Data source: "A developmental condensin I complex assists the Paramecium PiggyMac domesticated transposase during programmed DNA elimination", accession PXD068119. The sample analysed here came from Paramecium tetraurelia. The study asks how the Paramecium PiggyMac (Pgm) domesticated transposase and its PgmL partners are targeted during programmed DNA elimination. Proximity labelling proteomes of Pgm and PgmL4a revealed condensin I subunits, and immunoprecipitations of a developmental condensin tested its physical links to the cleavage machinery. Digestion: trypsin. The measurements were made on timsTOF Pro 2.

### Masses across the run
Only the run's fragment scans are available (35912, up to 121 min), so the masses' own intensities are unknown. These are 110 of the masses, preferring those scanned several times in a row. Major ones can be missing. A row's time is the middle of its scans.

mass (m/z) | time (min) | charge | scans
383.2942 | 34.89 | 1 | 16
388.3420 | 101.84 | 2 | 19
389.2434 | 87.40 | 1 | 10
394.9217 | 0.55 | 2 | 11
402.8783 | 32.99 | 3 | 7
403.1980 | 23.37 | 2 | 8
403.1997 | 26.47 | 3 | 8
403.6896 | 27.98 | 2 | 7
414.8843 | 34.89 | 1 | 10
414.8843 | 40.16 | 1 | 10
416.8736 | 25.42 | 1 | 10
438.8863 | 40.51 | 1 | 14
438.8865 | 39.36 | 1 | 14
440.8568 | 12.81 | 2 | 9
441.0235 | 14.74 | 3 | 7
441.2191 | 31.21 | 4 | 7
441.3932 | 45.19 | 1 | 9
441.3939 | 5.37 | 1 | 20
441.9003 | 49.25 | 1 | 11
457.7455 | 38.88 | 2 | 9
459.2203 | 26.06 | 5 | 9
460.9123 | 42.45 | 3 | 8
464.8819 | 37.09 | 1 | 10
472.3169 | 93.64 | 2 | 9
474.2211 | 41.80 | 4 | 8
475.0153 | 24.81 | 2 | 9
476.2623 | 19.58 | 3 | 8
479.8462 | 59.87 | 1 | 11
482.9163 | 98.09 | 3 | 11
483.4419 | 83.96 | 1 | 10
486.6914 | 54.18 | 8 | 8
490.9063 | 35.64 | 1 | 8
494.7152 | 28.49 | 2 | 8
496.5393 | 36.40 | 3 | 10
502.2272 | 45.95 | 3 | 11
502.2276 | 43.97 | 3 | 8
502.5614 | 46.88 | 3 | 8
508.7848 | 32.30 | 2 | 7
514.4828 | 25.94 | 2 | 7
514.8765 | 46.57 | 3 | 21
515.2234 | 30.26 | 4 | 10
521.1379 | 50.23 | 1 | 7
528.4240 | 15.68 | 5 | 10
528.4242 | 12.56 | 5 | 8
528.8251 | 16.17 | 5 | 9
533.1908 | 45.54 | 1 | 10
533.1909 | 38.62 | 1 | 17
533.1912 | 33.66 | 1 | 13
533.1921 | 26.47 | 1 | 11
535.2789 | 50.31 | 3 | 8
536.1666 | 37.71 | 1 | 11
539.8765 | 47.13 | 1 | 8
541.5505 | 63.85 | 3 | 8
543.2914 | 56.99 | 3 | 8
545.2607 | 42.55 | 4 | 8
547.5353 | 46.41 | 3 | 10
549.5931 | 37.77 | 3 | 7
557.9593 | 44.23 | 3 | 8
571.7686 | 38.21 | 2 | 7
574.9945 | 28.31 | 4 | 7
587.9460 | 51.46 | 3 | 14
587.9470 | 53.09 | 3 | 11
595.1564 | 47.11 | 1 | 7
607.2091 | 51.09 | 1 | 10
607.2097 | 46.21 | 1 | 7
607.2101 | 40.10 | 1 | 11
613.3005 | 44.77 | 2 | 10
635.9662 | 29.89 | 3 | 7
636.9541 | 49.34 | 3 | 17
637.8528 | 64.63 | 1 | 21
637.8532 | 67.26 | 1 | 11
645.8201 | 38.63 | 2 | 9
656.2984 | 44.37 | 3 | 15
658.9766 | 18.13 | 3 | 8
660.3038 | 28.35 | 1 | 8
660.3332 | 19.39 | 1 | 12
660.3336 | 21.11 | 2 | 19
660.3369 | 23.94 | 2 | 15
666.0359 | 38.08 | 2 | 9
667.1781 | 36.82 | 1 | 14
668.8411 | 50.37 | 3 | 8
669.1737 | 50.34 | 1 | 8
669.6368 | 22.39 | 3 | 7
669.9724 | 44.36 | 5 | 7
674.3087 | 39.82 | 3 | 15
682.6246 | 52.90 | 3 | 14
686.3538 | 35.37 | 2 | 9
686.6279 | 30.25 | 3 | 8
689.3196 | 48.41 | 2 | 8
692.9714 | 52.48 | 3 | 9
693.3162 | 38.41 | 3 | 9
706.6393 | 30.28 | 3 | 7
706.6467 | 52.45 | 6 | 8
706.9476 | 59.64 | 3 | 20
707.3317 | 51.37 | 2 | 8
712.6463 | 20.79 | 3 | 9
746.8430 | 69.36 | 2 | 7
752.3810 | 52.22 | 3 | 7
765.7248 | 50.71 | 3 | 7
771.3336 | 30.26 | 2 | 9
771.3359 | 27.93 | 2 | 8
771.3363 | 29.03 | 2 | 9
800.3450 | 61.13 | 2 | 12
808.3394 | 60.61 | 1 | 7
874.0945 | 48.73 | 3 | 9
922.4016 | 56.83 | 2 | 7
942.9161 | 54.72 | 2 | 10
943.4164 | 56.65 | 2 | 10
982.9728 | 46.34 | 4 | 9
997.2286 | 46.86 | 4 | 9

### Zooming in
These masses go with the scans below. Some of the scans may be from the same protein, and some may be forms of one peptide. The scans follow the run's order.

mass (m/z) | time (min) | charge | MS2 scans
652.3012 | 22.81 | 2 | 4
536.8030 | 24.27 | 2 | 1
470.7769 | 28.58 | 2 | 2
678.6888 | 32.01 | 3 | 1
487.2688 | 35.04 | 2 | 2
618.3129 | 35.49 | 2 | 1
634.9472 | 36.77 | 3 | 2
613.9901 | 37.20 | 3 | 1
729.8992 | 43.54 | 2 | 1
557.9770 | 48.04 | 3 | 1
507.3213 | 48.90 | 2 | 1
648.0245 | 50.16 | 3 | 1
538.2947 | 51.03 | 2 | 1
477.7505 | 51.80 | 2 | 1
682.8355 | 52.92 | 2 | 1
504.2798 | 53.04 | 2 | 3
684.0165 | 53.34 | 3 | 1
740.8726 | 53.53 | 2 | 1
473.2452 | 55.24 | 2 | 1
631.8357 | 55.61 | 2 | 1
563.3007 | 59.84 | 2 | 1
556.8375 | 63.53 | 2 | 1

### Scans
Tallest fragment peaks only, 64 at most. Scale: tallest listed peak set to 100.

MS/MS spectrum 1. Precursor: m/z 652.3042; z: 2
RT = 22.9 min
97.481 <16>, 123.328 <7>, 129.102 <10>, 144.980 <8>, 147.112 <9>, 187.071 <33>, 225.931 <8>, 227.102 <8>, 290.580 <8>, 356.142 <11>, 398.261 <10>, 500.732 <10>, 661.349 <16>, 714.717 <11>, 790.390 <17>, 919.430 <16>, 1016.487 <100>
Fragment assignments:
- 129.102: y1-H2O
- 147.112: y1
- 187.071: b2
- 227.102: int. PE
- 356.142: int. PEE
- 661.349: y6
- 790.390: y7
- 919.430: y8
- 1016.487: y9
Ranked matches:
* GETPEEIESNAK, 0.99
From: Calponin-homology (CH) domain-containing protein (GSPATT00019178001, A0DPM9)

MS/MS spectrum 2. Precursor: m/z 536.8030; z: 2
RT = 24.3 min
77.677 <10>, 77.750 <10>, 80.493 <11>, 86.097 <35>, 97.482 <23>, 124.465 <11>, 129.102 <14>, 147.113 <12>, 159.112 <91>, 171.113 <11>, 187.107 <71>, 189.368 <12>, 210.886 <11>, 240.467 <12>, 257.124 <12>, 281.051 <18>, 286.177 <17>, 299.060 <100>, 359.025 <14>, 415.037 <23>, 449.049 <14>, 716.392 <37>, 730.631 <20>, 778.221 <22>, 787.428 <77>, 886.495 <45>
Fragment assignments:
- 86.097: imm(L/I)
- 129.102: y1-H2O
- 147.113: y1
- 159.112: a2
- 171.113: int. VA
- 187.107: b2
- 257.124: int. AAN
- 286.177: b3
- 716.392: y7
- 787.428: y8
- 886.495: y9
Ranked matches:
* SVVAANAAIEK, 0.90
From: Peptidase M16 C-terminal domain-containing protein (GSPATT00015599001, A0DCF4)

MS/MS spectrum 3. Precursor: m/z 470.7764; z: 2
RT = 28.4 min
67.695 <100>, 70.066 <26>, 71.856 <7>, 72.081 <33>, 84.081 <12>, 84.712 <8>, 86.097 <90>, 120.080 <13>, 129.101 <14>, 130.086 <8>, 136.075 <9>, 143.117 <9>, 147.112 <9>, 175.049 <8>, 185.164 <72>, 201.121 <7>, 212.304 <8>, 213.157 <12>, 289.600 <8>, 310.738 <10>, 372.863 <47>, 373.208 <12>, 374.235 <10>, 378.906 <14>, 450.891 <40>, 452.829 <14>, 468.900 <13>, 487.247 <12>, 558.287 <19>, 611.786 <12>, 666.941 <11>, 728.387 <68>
Fragment assignments:
- 70.066: imm(P)
- 72.081: imm(V)
- 84.081: imm(K-NH3)
- 86.097: imm(L/I)
- 129.101: y1-H2O
- 130.086: y1-NH3
- 147.112: y1
- 185.164: a2
- 213.157: b2
- 373.208: y3
- 487.247: y5
- 558.287: y6
- 728.387: y8
Ranked matches:
* VIGIAGGPEK, 0.99
From: Enoyl reductase (ER) domain-containing protein (GSPATT00023661001, A0E5B7)

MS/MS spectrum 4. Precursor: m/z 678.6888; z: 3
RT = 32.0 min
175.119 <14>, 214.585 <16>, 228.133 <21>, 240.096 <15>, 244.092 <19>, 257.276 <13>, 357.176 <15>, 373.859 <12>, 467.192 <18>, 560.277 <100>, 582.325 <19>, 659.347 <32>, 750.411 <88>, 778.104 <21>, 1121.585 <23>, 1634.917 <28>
Fragment assignments:
- 228.133: b2
- 357.176: b3
- 582.325: y6
- 750.411: y8
- 1121.585: y11
Ranked matches:
* VQEIDQSIENKPAPPSGPK, 0.90
From: Receptor expression-enhancing protein (GSPATT00023530001, A0E4Y7)

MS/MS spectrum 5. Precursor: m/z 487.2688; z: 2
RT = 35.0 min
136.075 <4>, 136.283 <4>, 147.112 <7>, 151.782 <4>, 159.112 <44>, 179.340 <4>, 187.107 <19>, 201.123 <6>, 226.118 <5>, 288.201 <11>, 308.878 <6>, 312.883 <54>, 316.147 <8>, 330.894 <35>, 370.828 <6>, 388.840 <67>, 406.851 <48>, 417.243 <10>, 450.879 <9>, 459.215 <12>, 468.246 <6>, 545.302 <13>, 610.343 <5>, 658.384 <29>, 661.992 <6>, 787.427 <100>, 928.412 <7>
Fragment assignments:
- 159.112: a2
- 187.107: b2
- 288.201: y2
- 316.147: b3
- 417.243: y3
- 545.302: y4
- 658.384: y5
- 787.427: y6
Ranked matches:
* SVELQELR, 0.90
From: Uncharacterized protein (GSPATT00005775001, A0BVG2)

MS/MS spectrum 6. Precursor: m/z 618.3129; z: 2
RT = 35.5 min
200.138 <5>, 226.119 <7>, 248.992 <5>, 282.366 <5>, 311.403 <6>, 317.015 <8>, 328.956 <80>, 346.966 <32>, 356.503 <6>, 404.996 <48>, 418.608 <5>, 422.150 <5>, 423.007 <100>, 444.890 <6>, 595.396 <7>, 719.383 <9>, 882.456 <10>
Fragment assignments:
- 226.119: b3
- 719.383: y6
- 882.456: y7
Ranked matches:
* GAPQYAVC[+57.0215]TIR, 0.70
From: SUMO-activating enzyme subunit (UBAX, Q2Q4G9), if the peptide is right

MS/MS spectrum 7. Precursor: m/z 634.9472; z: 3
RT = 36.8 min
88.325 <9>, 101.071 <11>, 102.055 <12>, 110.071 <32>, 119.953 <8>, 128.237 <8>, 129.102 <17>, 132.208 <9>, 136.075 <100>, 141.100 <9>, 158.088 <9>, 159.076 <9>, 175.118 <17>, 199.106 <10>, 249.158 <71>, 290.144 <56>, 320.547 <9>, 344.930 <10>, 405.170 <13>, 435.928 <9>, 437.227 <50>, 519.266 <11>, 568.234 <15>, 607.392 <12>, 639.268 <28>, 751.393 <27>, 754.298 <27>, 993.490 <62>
Fragment assignments:
- 101.071: imm(Q)
- 102.055: imm(E)
- 110.071: imm(H)
- 136.075: imm(Y)
- 158.088: y1-NH3
- 175.118: y1
- 199.106: int. PT
- 290.144: y2
- 405.170: y3
- 437.227: b3
- 568.234: y4
- 639.268: y5
- 754.298: y6
Ranked matches:
* LWHPTQEEQDAYDDR, 0.99
From: PiggyBac transposable element-derived protein domain-containing protein (GSPATT00016532001, A0DFA2)

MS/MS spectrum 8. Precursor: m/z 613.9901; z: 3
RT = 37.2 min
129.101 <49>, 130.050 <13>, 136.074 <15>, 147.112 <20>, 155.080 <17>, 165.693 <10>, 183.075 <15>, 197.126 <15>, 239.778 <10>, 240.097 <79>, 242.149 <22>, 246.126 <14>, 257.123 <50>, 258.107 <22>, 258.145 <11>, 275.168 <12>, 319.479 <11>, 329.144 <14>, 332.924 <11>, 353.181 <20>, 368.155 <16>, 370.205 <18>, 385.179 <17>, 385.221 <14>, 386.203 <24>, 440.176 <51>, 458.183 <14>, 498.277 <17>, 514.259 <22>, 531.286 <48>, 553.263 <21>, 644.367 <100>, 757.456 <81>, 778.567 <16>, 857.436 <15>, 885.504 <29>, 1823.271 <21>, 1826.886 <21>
Fragment assignments:
- 129.101: y1-H2O
- 147.112: y1
- 183.075: b2-H2O
- 240.097: int. EQ-H2O
- 242.149: int. QL
- 257.123: int. QQ
- 258.107: int. EQ
- 258.145: y2-NH3
- 275.168: y2
- 329.144: int. AEQ
- 370.205: int. QLQ
- 385.179: int. QQQ
- 386.203: y3-NH3
- 440.176: b4-H2O
- 458.183: b4
- 514.259: y4-NH3
- 531.286: y4
- 553.263: b5-H2O
- 644.367: y5
- 757.456: y6
- 885.504: y7
Ranked matches:
* EAEQLQQQQLLQQQK, 0.99
From: Nuclear migration protein nudC (GSPATT00001645001, A0D6D7)

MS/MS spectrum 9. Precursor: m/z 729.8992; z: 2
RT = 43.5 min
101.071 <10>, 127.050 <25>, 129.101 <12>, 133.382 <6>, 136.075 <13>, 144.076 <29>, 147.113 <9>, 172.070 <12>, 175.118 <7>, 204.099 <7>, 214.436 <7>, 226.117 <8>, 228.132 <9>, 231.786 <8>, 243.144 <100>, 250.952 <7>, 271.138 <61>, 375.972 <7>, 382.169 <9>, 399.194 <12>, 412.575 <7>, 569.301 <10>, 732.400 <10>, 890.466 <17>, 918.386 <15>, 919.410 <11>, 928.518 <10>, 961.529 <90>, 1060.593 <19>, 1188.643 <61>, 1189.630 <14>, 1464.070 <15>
Fragment assignments:
- 101.071: imm(Q)
- 129.101: y1-H2O
- 144.076: a1
- 147.113: y1
- 172.070: b1
- 228.132: int. VQ
- 243.144: a2
- 271.138: b2
- 382.169: b3-NH3
- 399.194: b3
- 569.301: b5
- 961.529: y9
- 1060.593: y10
- 1188.643: y11
Ranked matches:
* [+57.0215]-NVQVALQNSSLTK, 0.60
From: Triosephosphate isomerase (GSPATT00035829001, A0C7D2), if the peptide is right

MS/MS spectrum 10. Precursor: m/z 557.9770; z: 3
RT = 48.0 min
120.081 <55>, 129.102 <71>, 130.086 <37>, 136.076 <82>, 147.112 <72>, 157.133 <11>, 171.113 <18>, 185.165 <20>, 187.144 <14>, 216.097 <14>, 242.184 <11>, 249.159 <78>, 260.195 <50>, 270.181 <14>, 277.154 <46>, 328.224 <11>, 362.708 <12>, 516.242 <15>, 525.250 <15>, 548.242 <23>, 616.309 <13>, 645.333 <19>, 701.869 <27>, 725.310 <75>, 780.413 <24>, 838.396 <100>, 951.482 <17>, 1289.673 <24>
Fragment assignments:
- 129.102: y1-H2O
- 130.086: y1-NH3
- 147.112: y1
- 171.113: b2
- 187.144: y3++
- 242.184: a3
- 260.195: y2
- 270.181: b3
- 645.333: y11++
- 701.869: y12++
Ranked matches:
* LGVLDEENDKSVIIK, 0.90
From: Chromosome undetermined scaffold_1, whole genome shotgun sequence (GSPATT00000512001, Q6BGI0)

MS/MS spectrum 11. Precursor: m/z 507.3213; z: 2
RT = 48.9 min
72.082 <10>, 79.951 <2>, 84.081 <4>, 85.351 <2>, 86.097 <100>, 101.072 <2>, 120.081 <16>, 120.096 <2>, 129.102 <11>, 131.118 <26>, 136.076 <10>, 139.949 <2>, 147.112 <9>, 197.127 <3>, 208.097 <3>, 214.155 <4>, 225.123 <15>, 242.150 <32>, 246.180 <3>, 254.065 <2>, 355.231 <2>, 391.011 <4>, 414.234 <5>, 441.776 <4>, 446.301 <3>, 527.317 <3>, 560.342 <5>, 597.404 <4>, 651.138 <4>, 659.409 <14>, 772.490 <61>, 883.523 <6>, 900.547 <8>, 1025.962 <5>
Fragment assignments:
- 72.082: imm(V)
- 84.081: imm(K-NH3)
- 86.097: imm(L/I)
- 101.072: imm(Q)
- 129.102: y1-H2O
- 147.112: y1
- 214.155: a2
- 225.123: b2-NH3
- 242.150: b2
- 246.180: y2
- 355.231: b3
- 414.234: int. LVNS
- 441.776: y8-H2O++
- 446.301: y4
- 560.342: y5
- 659.409: y6
- 772.490: y7
- 883.523: y8-NH3
- 900.547: y8
Ranked matches:
* IQLVNSLVK, 0.99
From: Exportin-1 C-terminal domain-containing protein (GSPATT00013367001, A0D4D4)

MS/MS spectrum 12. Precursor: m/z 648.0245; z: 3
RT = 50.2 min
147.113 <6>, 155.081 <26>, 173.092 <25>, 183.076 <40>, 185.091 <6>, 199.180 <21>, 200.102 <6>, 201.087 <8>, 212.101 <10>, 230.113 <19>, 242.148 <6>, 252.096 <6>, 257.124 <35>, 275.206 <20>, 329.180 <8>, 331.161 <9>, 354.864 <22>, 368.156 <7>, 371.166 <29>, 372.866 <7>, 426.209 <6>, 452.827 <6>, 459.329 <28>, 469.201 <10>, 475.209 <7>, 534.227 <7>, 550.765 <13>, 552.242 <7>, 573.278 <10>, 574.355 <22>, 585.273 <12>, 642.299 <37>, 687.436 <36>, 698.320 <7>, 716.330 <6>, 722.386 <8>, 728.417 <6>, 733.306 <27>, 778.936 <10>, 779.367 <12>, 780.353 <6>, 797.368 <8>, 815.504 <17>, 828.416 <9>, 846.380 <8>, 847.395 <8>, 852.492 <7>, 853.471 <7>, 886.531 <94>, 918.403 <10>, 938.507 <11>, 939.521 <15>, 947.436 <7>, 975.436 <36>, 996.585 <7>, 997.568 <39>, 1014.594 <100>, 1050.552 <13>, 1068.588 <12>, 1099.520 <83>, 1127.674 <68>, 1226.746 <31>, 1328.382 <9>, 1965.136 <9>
Fragment assignments:
- 147.113: y1
- 173.092: a2
- 183.076: b2-H2O
- 200.102: int. QA
- 201.087: b2
- 230.113: a3
- 242.148: int. IQ
- 257.124: int. AGQ
- 275.206: y2
- 329.180: int. TQV
- 331.161: int. QTT
- 368.156: b4-H2O
- 459.329: y4
- 469.201: b5-H2O
- 574.355: y5
- 687.436: y6
- 698.320: b7-H2O
- 716.330: b7
- 728.417: y13++
- 797.368: b8-H2O
- 815.504: y7
- 886.531: y8
- 996.585: y9-H2O
- 997.568: y9-NH3
- 1014.594: y9
- 1127.674: y10
- 1226.746: y11
Ranked matches:
* EAGQTTQVIQAQLDAIKK, 0.99
From: Triosephosphate isomerase (GSPATT00035829001, A0C7D2)

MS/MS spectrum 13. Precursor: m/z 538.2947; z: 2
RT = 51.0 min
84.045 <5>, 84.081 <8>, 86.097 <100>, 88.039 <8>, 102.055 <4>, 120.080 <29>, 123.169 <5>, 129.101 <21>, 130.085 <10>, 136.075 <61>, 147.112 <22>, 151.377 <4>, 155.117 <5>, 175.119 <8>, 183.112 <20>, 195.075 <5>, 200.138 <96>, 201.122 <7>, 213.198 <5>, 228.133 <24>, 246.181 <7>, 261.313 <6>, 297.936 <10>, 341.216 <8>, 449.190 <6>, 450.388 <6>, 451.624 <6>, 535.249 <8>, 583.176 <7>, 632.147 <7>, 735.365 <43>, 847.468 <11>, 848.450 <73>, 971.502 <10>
Fragment assignments:
- 84.045: imm(E-H2O)
- 84.081: imm(K-NH3)
- 86.097: imm(L/I)
- 102.055: imm(E)
- 129.101: y1-H2O
- 130.085: y1-NH3
- 147.112: y1
- 183.112: int. LS-H2O
- 200.138: a2
- 201.122: int. LS
- 228.133: b2
- 246.181: y2
- 341.216: b3
- 535.249: y4
- 735.365: y6
- 848.450: y7
Ranked matches:
* NLLSLC[+57.0215]EVK, 0.85
From: Exportin-1 C-terminal domain-containing protein (GSPATT00013367001, A0D4D4)

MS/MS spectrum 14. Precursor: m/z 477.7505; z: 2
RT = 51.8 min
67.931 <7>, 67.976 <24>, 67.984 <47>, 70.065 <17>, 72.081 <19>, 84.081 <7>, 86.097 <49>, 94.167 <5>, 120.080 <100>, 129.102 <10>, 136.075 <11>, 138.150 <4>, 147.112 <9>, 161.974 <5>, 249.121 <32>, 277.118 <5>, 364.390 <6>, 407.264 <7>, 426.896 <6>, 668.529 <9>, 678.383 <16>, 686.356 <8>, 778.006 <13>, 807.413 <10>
Fragment assignments:
- 72.081: imm(V)
- 84.081: imm(K-NH3)
- 86.097: imm(L/I)
- 120.080: imm(F)
- 129.102: y1-H2O
- 147.112: y1
- 249.121: a2
- 277.118: b2
- 407.264: y3
- 678.383: y6
Ranked matches:
* FEDGVLFK, 0.95
From: DNA sliding clamp PCNA (GSPATT00024697001, A0E9J9)

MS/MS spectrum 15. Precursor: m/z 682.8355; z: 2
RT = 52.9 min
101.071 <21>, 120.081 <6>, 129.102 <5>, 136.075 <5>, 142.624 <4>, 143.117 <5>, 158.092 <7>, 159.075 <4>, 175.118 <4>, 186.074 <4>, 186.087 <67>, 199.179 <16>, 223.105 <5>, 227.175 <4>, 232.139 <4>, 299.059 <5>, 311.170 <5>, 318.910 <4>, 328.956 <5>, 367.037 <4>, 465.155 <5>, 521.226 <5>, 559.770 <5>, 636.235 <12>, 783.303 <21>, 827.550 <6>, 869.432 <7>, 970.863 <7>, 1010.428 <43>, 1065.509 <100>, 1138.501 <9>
Fragment assignments:
- 101.071: imm(Q)
- 120.081: imm(F)
- 158.092: y1-NH3
- 175.118: y1
- 199.179: a2
- 227.175: b2
- 232.139: y2
- 636.235: y5
- 783.303: y6
- 1010.428: y9
Ranked matches:
* ILQGGLFDC[+57.0215]EGR, 0.99
From: Chromosome undetermined scaffold_1, whole genome shotgun sequence (GSPATT00000512001, Q6BGI0)

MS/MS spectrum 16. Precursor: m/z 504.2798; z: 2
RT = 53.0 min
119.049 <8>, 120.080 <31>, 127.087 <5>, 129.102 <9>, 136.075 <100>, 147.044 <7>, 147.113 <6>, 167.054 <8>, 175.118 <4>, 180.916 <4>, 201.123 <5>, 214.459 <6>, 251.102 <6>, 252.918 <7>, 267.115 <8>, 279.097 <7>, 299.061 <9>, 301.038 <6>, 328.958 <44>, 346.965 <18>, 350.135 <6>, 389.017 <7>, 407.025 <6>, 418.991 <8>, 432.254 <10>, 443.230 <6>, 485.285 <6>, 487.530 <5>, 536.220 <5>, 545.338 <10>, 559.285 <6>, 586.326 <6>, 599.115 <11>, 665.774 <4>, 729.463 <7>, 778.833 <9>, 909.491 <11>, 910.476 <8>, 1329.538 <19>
Fragment assignments:
- 136.075: imm(Y)
- 175.118: y1
- 251.102: a2
- 279.097: b2
- 350.135: b3
- 432.254: y4
- 545.338: y5
- 729.463: y7
Ranked matches:
* YDALLSGLR, 0.80
From: Protein SEY1 homolog 1 (GSPATT00029660001, A0BKG2), if the peptide is right

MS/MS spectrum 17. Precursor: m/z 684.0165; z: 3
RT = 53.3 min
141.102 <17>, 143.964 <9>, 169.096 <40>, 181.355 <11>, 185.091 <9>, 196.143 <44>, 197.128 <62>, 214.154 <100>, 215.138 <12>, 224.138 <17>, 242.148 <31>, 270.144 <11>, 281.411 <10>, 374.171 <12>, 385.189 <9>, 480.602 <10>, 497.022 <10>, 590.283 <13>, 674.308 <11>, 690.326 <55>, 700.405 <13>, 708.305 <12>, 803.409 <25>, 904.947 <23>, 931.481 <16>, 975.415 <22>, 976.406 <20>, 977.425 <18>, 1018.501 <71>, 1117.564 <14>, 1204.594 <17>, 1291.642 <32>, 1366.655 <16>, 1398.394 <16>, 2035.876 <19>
Fragment assignments:
- 141.102: int. PA-CO
- 169.096: int. PA
- 197.128: int. IT-H2O
- 214.154: a2
- 215.138: int. IT
- 224.138: b2-H2O
- 242.148: b2
- 270.144: int. PAT
- 690.326: y5
- 803.409: y6
- 904.947: y16++
- 931.481: y7
- 1018.501: y8
- 1117.564: y9
- 1204.594: y10
- 1291.642: y11
Ranked matches:
* QLPATTFSSVSQITHYNR, 0.90
From: Chromosome undetermined scaffold_1, whole genome shotgun sequence (GSPATT00000512001, Q6BGI0)

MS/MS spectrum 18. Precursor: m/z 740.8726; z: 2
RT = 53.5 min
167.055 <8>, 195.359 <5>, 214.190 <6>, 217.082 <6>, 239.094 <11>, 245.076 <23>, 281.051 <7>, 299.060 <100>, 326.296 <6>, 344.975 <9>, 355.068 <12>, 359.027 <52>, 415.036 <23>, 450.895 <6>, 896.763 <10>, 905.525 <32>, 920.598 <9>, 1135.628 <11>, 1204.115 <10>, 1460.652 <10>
Fragment assignments:
- 217.082: a2
- 245.076: b2
- 905.525: y9
- 1135.628: y11
Ranked matches:
* DETTETSGSLLSIK, 0.60
From: a variant or close relative of Peptidase M16 C-terminal domain-containing protein (GSPATT00015599001, A0DCF4), if the peptide is right

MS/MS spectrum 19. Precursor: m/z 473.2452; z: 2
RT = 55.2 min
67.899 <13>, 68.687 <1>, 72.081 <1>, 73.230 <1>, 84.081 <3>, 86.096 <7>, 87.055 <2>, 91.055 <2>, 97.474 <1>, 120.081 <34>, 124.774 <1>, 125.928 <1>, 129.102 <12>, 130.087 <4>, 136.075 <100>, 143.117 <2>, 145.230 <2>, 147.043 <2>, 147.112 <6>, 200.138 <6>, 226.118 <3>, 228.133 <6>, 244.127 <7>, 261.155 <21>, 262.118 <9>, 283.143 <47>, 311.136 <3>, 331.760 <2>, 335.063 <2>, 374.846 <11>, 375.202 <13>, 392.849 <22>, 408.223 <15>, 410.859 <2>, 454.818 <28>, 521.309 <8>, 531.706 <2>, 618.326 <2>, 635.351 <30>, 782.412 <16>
Fragment assignments:
- 84.081: imm(K-NH3)
- 86.096: imm(L/I)
- 87.055: imm(N)
- 120.081: imm(F)
- 129.102: y1-H2O
- 130.087: y1-NH3
- 136.075: imm(Y)
- 147.112: y1
- 200.138: int. NL-CO
- 228.133: int. NL
- 244.127: y2-NH3
- 261.155: y2
- 262.118: int. FN
- 283.143: a2
- 311.136: b2
- 375.202: int. FNL
- 408.223: y3
- 521.309: y4
- 618.326: y5-NH3
- 635.351: y5
- 782.412: y6
Ranked matches:
* YFNLFNK, 0.95
From: DNA sliding clamp PCNA (GSPATT00024697001, A0E9J9)

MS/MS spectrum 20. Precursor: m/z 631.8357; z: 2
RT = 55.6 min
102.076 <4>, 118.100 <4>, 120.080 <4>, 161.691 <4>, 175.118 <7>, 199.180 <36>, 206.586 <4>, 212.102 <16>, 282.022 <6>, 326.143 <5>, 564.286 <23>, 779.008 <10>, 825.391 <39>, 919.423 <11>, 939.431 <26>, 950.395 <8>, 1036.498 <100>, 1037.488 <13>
Fragment assignments:
- 120.080: imm(F)
- 175.118: y1
- 199.180: a2
- 212.102: int. PN
- 326.143: int. PNN
- 564.286: y4
- 825.391: y6
- 939.431: y7
- 1036.498: y8
Ranked matches:
* LIPNNFFNQR, 0.99
From: Chromosome undetermined scaffold_1, whole genome shotgun sequence (GSPATT00000512001, Q6BGI0)

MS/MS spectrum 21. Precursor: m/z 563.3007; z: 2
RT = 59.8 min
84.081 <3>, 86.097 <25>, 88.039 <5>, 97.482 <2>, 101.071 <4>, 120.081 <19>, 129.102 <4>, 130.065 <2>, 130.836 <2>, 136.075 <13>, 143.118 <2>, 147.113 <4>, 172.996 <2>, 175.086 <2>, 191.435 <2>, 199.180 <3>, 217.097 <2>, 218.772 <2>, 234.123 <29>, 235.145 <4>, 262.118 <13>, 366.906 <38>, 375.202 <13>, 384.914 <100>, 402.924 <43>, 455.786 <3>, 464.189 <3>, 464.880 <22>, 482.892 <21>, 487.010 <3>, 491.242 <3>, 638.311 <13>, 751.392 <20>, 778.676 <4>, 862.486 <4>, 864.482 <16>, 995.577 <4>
Fragment assignments:
- 84.081: imm(K-NH3)
- 86.097: imm(L/I)
- 101.071: imm(Q)
- 120.081: imm(F)
- 129.102: y1-H2O
- 147.113: y1
- 234.123: a2
- 262.118: b2
- 375.202: b3
- 491.242: y4
- 638.311: y5
- 751.392: y6
- 864.482: y7
Ranked matches:
* NFLIFQSEK, 0.99
From: Nuclear migration protein nudC (GSPATT00001645001, A0D6D7)

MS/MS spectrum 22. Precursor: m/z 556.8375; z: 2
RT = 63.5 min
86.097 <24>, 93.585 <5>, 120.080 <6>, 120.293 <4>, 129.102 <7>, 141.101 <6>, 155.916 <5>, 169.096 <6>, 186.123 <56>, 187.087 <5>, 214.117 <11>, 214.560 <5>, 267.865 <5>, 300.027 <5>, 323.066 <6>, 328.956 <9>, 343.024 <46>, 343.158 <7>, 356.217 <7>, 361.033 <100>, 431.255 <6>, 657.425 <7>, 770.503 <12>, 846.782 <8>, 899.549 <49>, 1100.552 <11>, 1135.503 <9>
Fragment assignments:
- 86.097: imm(L/I)
- 129.102: y1-H2O
- 186.123: a2
- 214.117: b2
- 343.158: b3
- 356.217: int. ELL
- 431.255: y4
- 657.425: y6
- 770.503: y7
- 899.549: y8
Ranked matches:
* NVELLLLGNK, 0.90
From: Uncharacterized protein (GSPATT00037527001, A0CE74)

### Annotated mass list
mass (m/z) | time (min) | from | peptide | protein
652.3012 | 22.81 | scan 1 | GETPEEIESNAK | Calponin-homology (CH) domain-containing protein (A0DPM9)
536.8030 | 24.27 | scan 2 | SVVAANAAIEK | Peptidase M16 C-terminal domain-containing protein (A0DCF4)
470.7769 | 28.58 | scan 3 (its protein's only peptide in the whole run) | VIGIAGGPEK | Enoyl reductase (ER) domain-containing protein (A0E5B7) (rests on one peptide)
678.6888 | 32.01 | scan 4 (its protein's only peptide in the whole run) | VQEIDQSIENKPAPPSGPK | Receptor expression-enhancing protein (A0E4Y7) (rests on one peptide)
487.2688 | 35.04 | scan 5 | SVELQELR | Uncharacterized protein (A0BVG2)
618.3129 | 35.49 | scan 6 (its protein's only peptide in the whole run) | GAPQYAVC[+57.0215]TIR (uncertain) | UBAX, if the peptide is right (rests on one peptide)
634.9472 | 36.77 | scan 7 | LWHPTQEEQDAYDDR | PiggyBac transposable element-derived protein domain-containing protein (A0DFA2)
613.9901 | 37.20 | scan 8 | EAEQLQQQQLLQQQK | Nuclear migration protein nudC (A0D6D7)
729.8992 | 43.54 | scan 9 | [+57.0215]-NVQVALQNSSLTK (uncertain) | Triosephosphate isomerase (A0C7D2), if the peptide is right
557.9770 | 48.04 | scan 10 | LGVLDEENDKSVIIK | Chromosome undetermined scaffold_1, whole genome shotgun sequence (Q6BGI0)
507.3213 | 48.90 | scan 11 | IQLVNSLVK | Exportin-1 C-terminal domain-containing protein (A0D4D4)
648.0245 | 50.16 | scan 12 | EAGQTTQVIQAQLDAIKK | Triosephosphate isomerase (A0C7D2)
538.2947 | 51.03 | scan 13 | NLLSLC[+57.0215]EVK | Exportin-1 C-terminal domain-containing protein (A0D4D4)
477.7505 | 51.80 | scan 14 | FEDGVLFK | DNA sliding clamp PCNA (A0E9J9)
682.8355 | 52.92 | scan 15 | ILQGGLFDC[+57.0215]EGR | Chromosome undetermined scaffold_1, whole genome shotgun sequence (Q6BGI0)
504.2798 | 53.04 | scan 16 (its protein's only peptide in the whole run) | YDALLSGLR (uncertain) | GSPATT00029660001, if the peptide is right (rests on one peptide)
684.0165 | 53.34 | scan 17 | QLPATTFSSVSQITHYNR | Chromosome undetermined scaffold_1, whole genome shotgun sequence (Q6BGI0)
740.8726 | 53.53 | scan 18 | DETTETSGSLLSIK (uncertain) | a variant or close relative of Peptidase M16 C-terminal domain-containing protein (A0DCF4), if the peptide is right
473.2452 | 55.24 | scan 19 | YFNLFNK | DNA sliding clamp PCNA (A0E9J9)
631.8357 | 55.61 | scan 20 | LIPNNFFNQR | Chromosome undetermined scaffold_1, whole genome shotgun sequence (Q6BGI0)
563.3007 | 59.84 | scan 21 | NFLIFQSEK | Nuclear migration protein nudC (A0D6D7)
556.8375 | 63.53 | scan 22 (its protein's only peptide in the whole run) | NVELLLLGNK | Uncharacterized protein (A0CE74) (rests on one peptide)

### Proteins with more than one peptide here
- Scans 8 and 21: 2 peptides of Nuclear migration protein nudC (GSPATT00001645001, A0D6D7). These scans cover residues 56-64 and 94-108 of its 354 residues.
- Scans 10, 15, 17 and 20: 4 peptides of Chromosome undetermined scaffold_1, whole genome shotgun sequence (GSPATT00000512001, Q6BGI0). These scans cover residues 572-583, 592-606, 760-777 and 826-835 of its 1124 residues.
- Scans 11 and 13: 2 peptides of Exportin-1 C-terminal domain-containing protein (GSPATT00013367001, A0D4D4). These scans cover residues 40-48 and 173-181 of its 572 residues.
- Scans 14 and 19: 2 peptides of DNA sliding clamp PCNA (GSPATT00024697001, A0E9J9). These scans cover residues 6-13 and 209-215 of its 259 residues.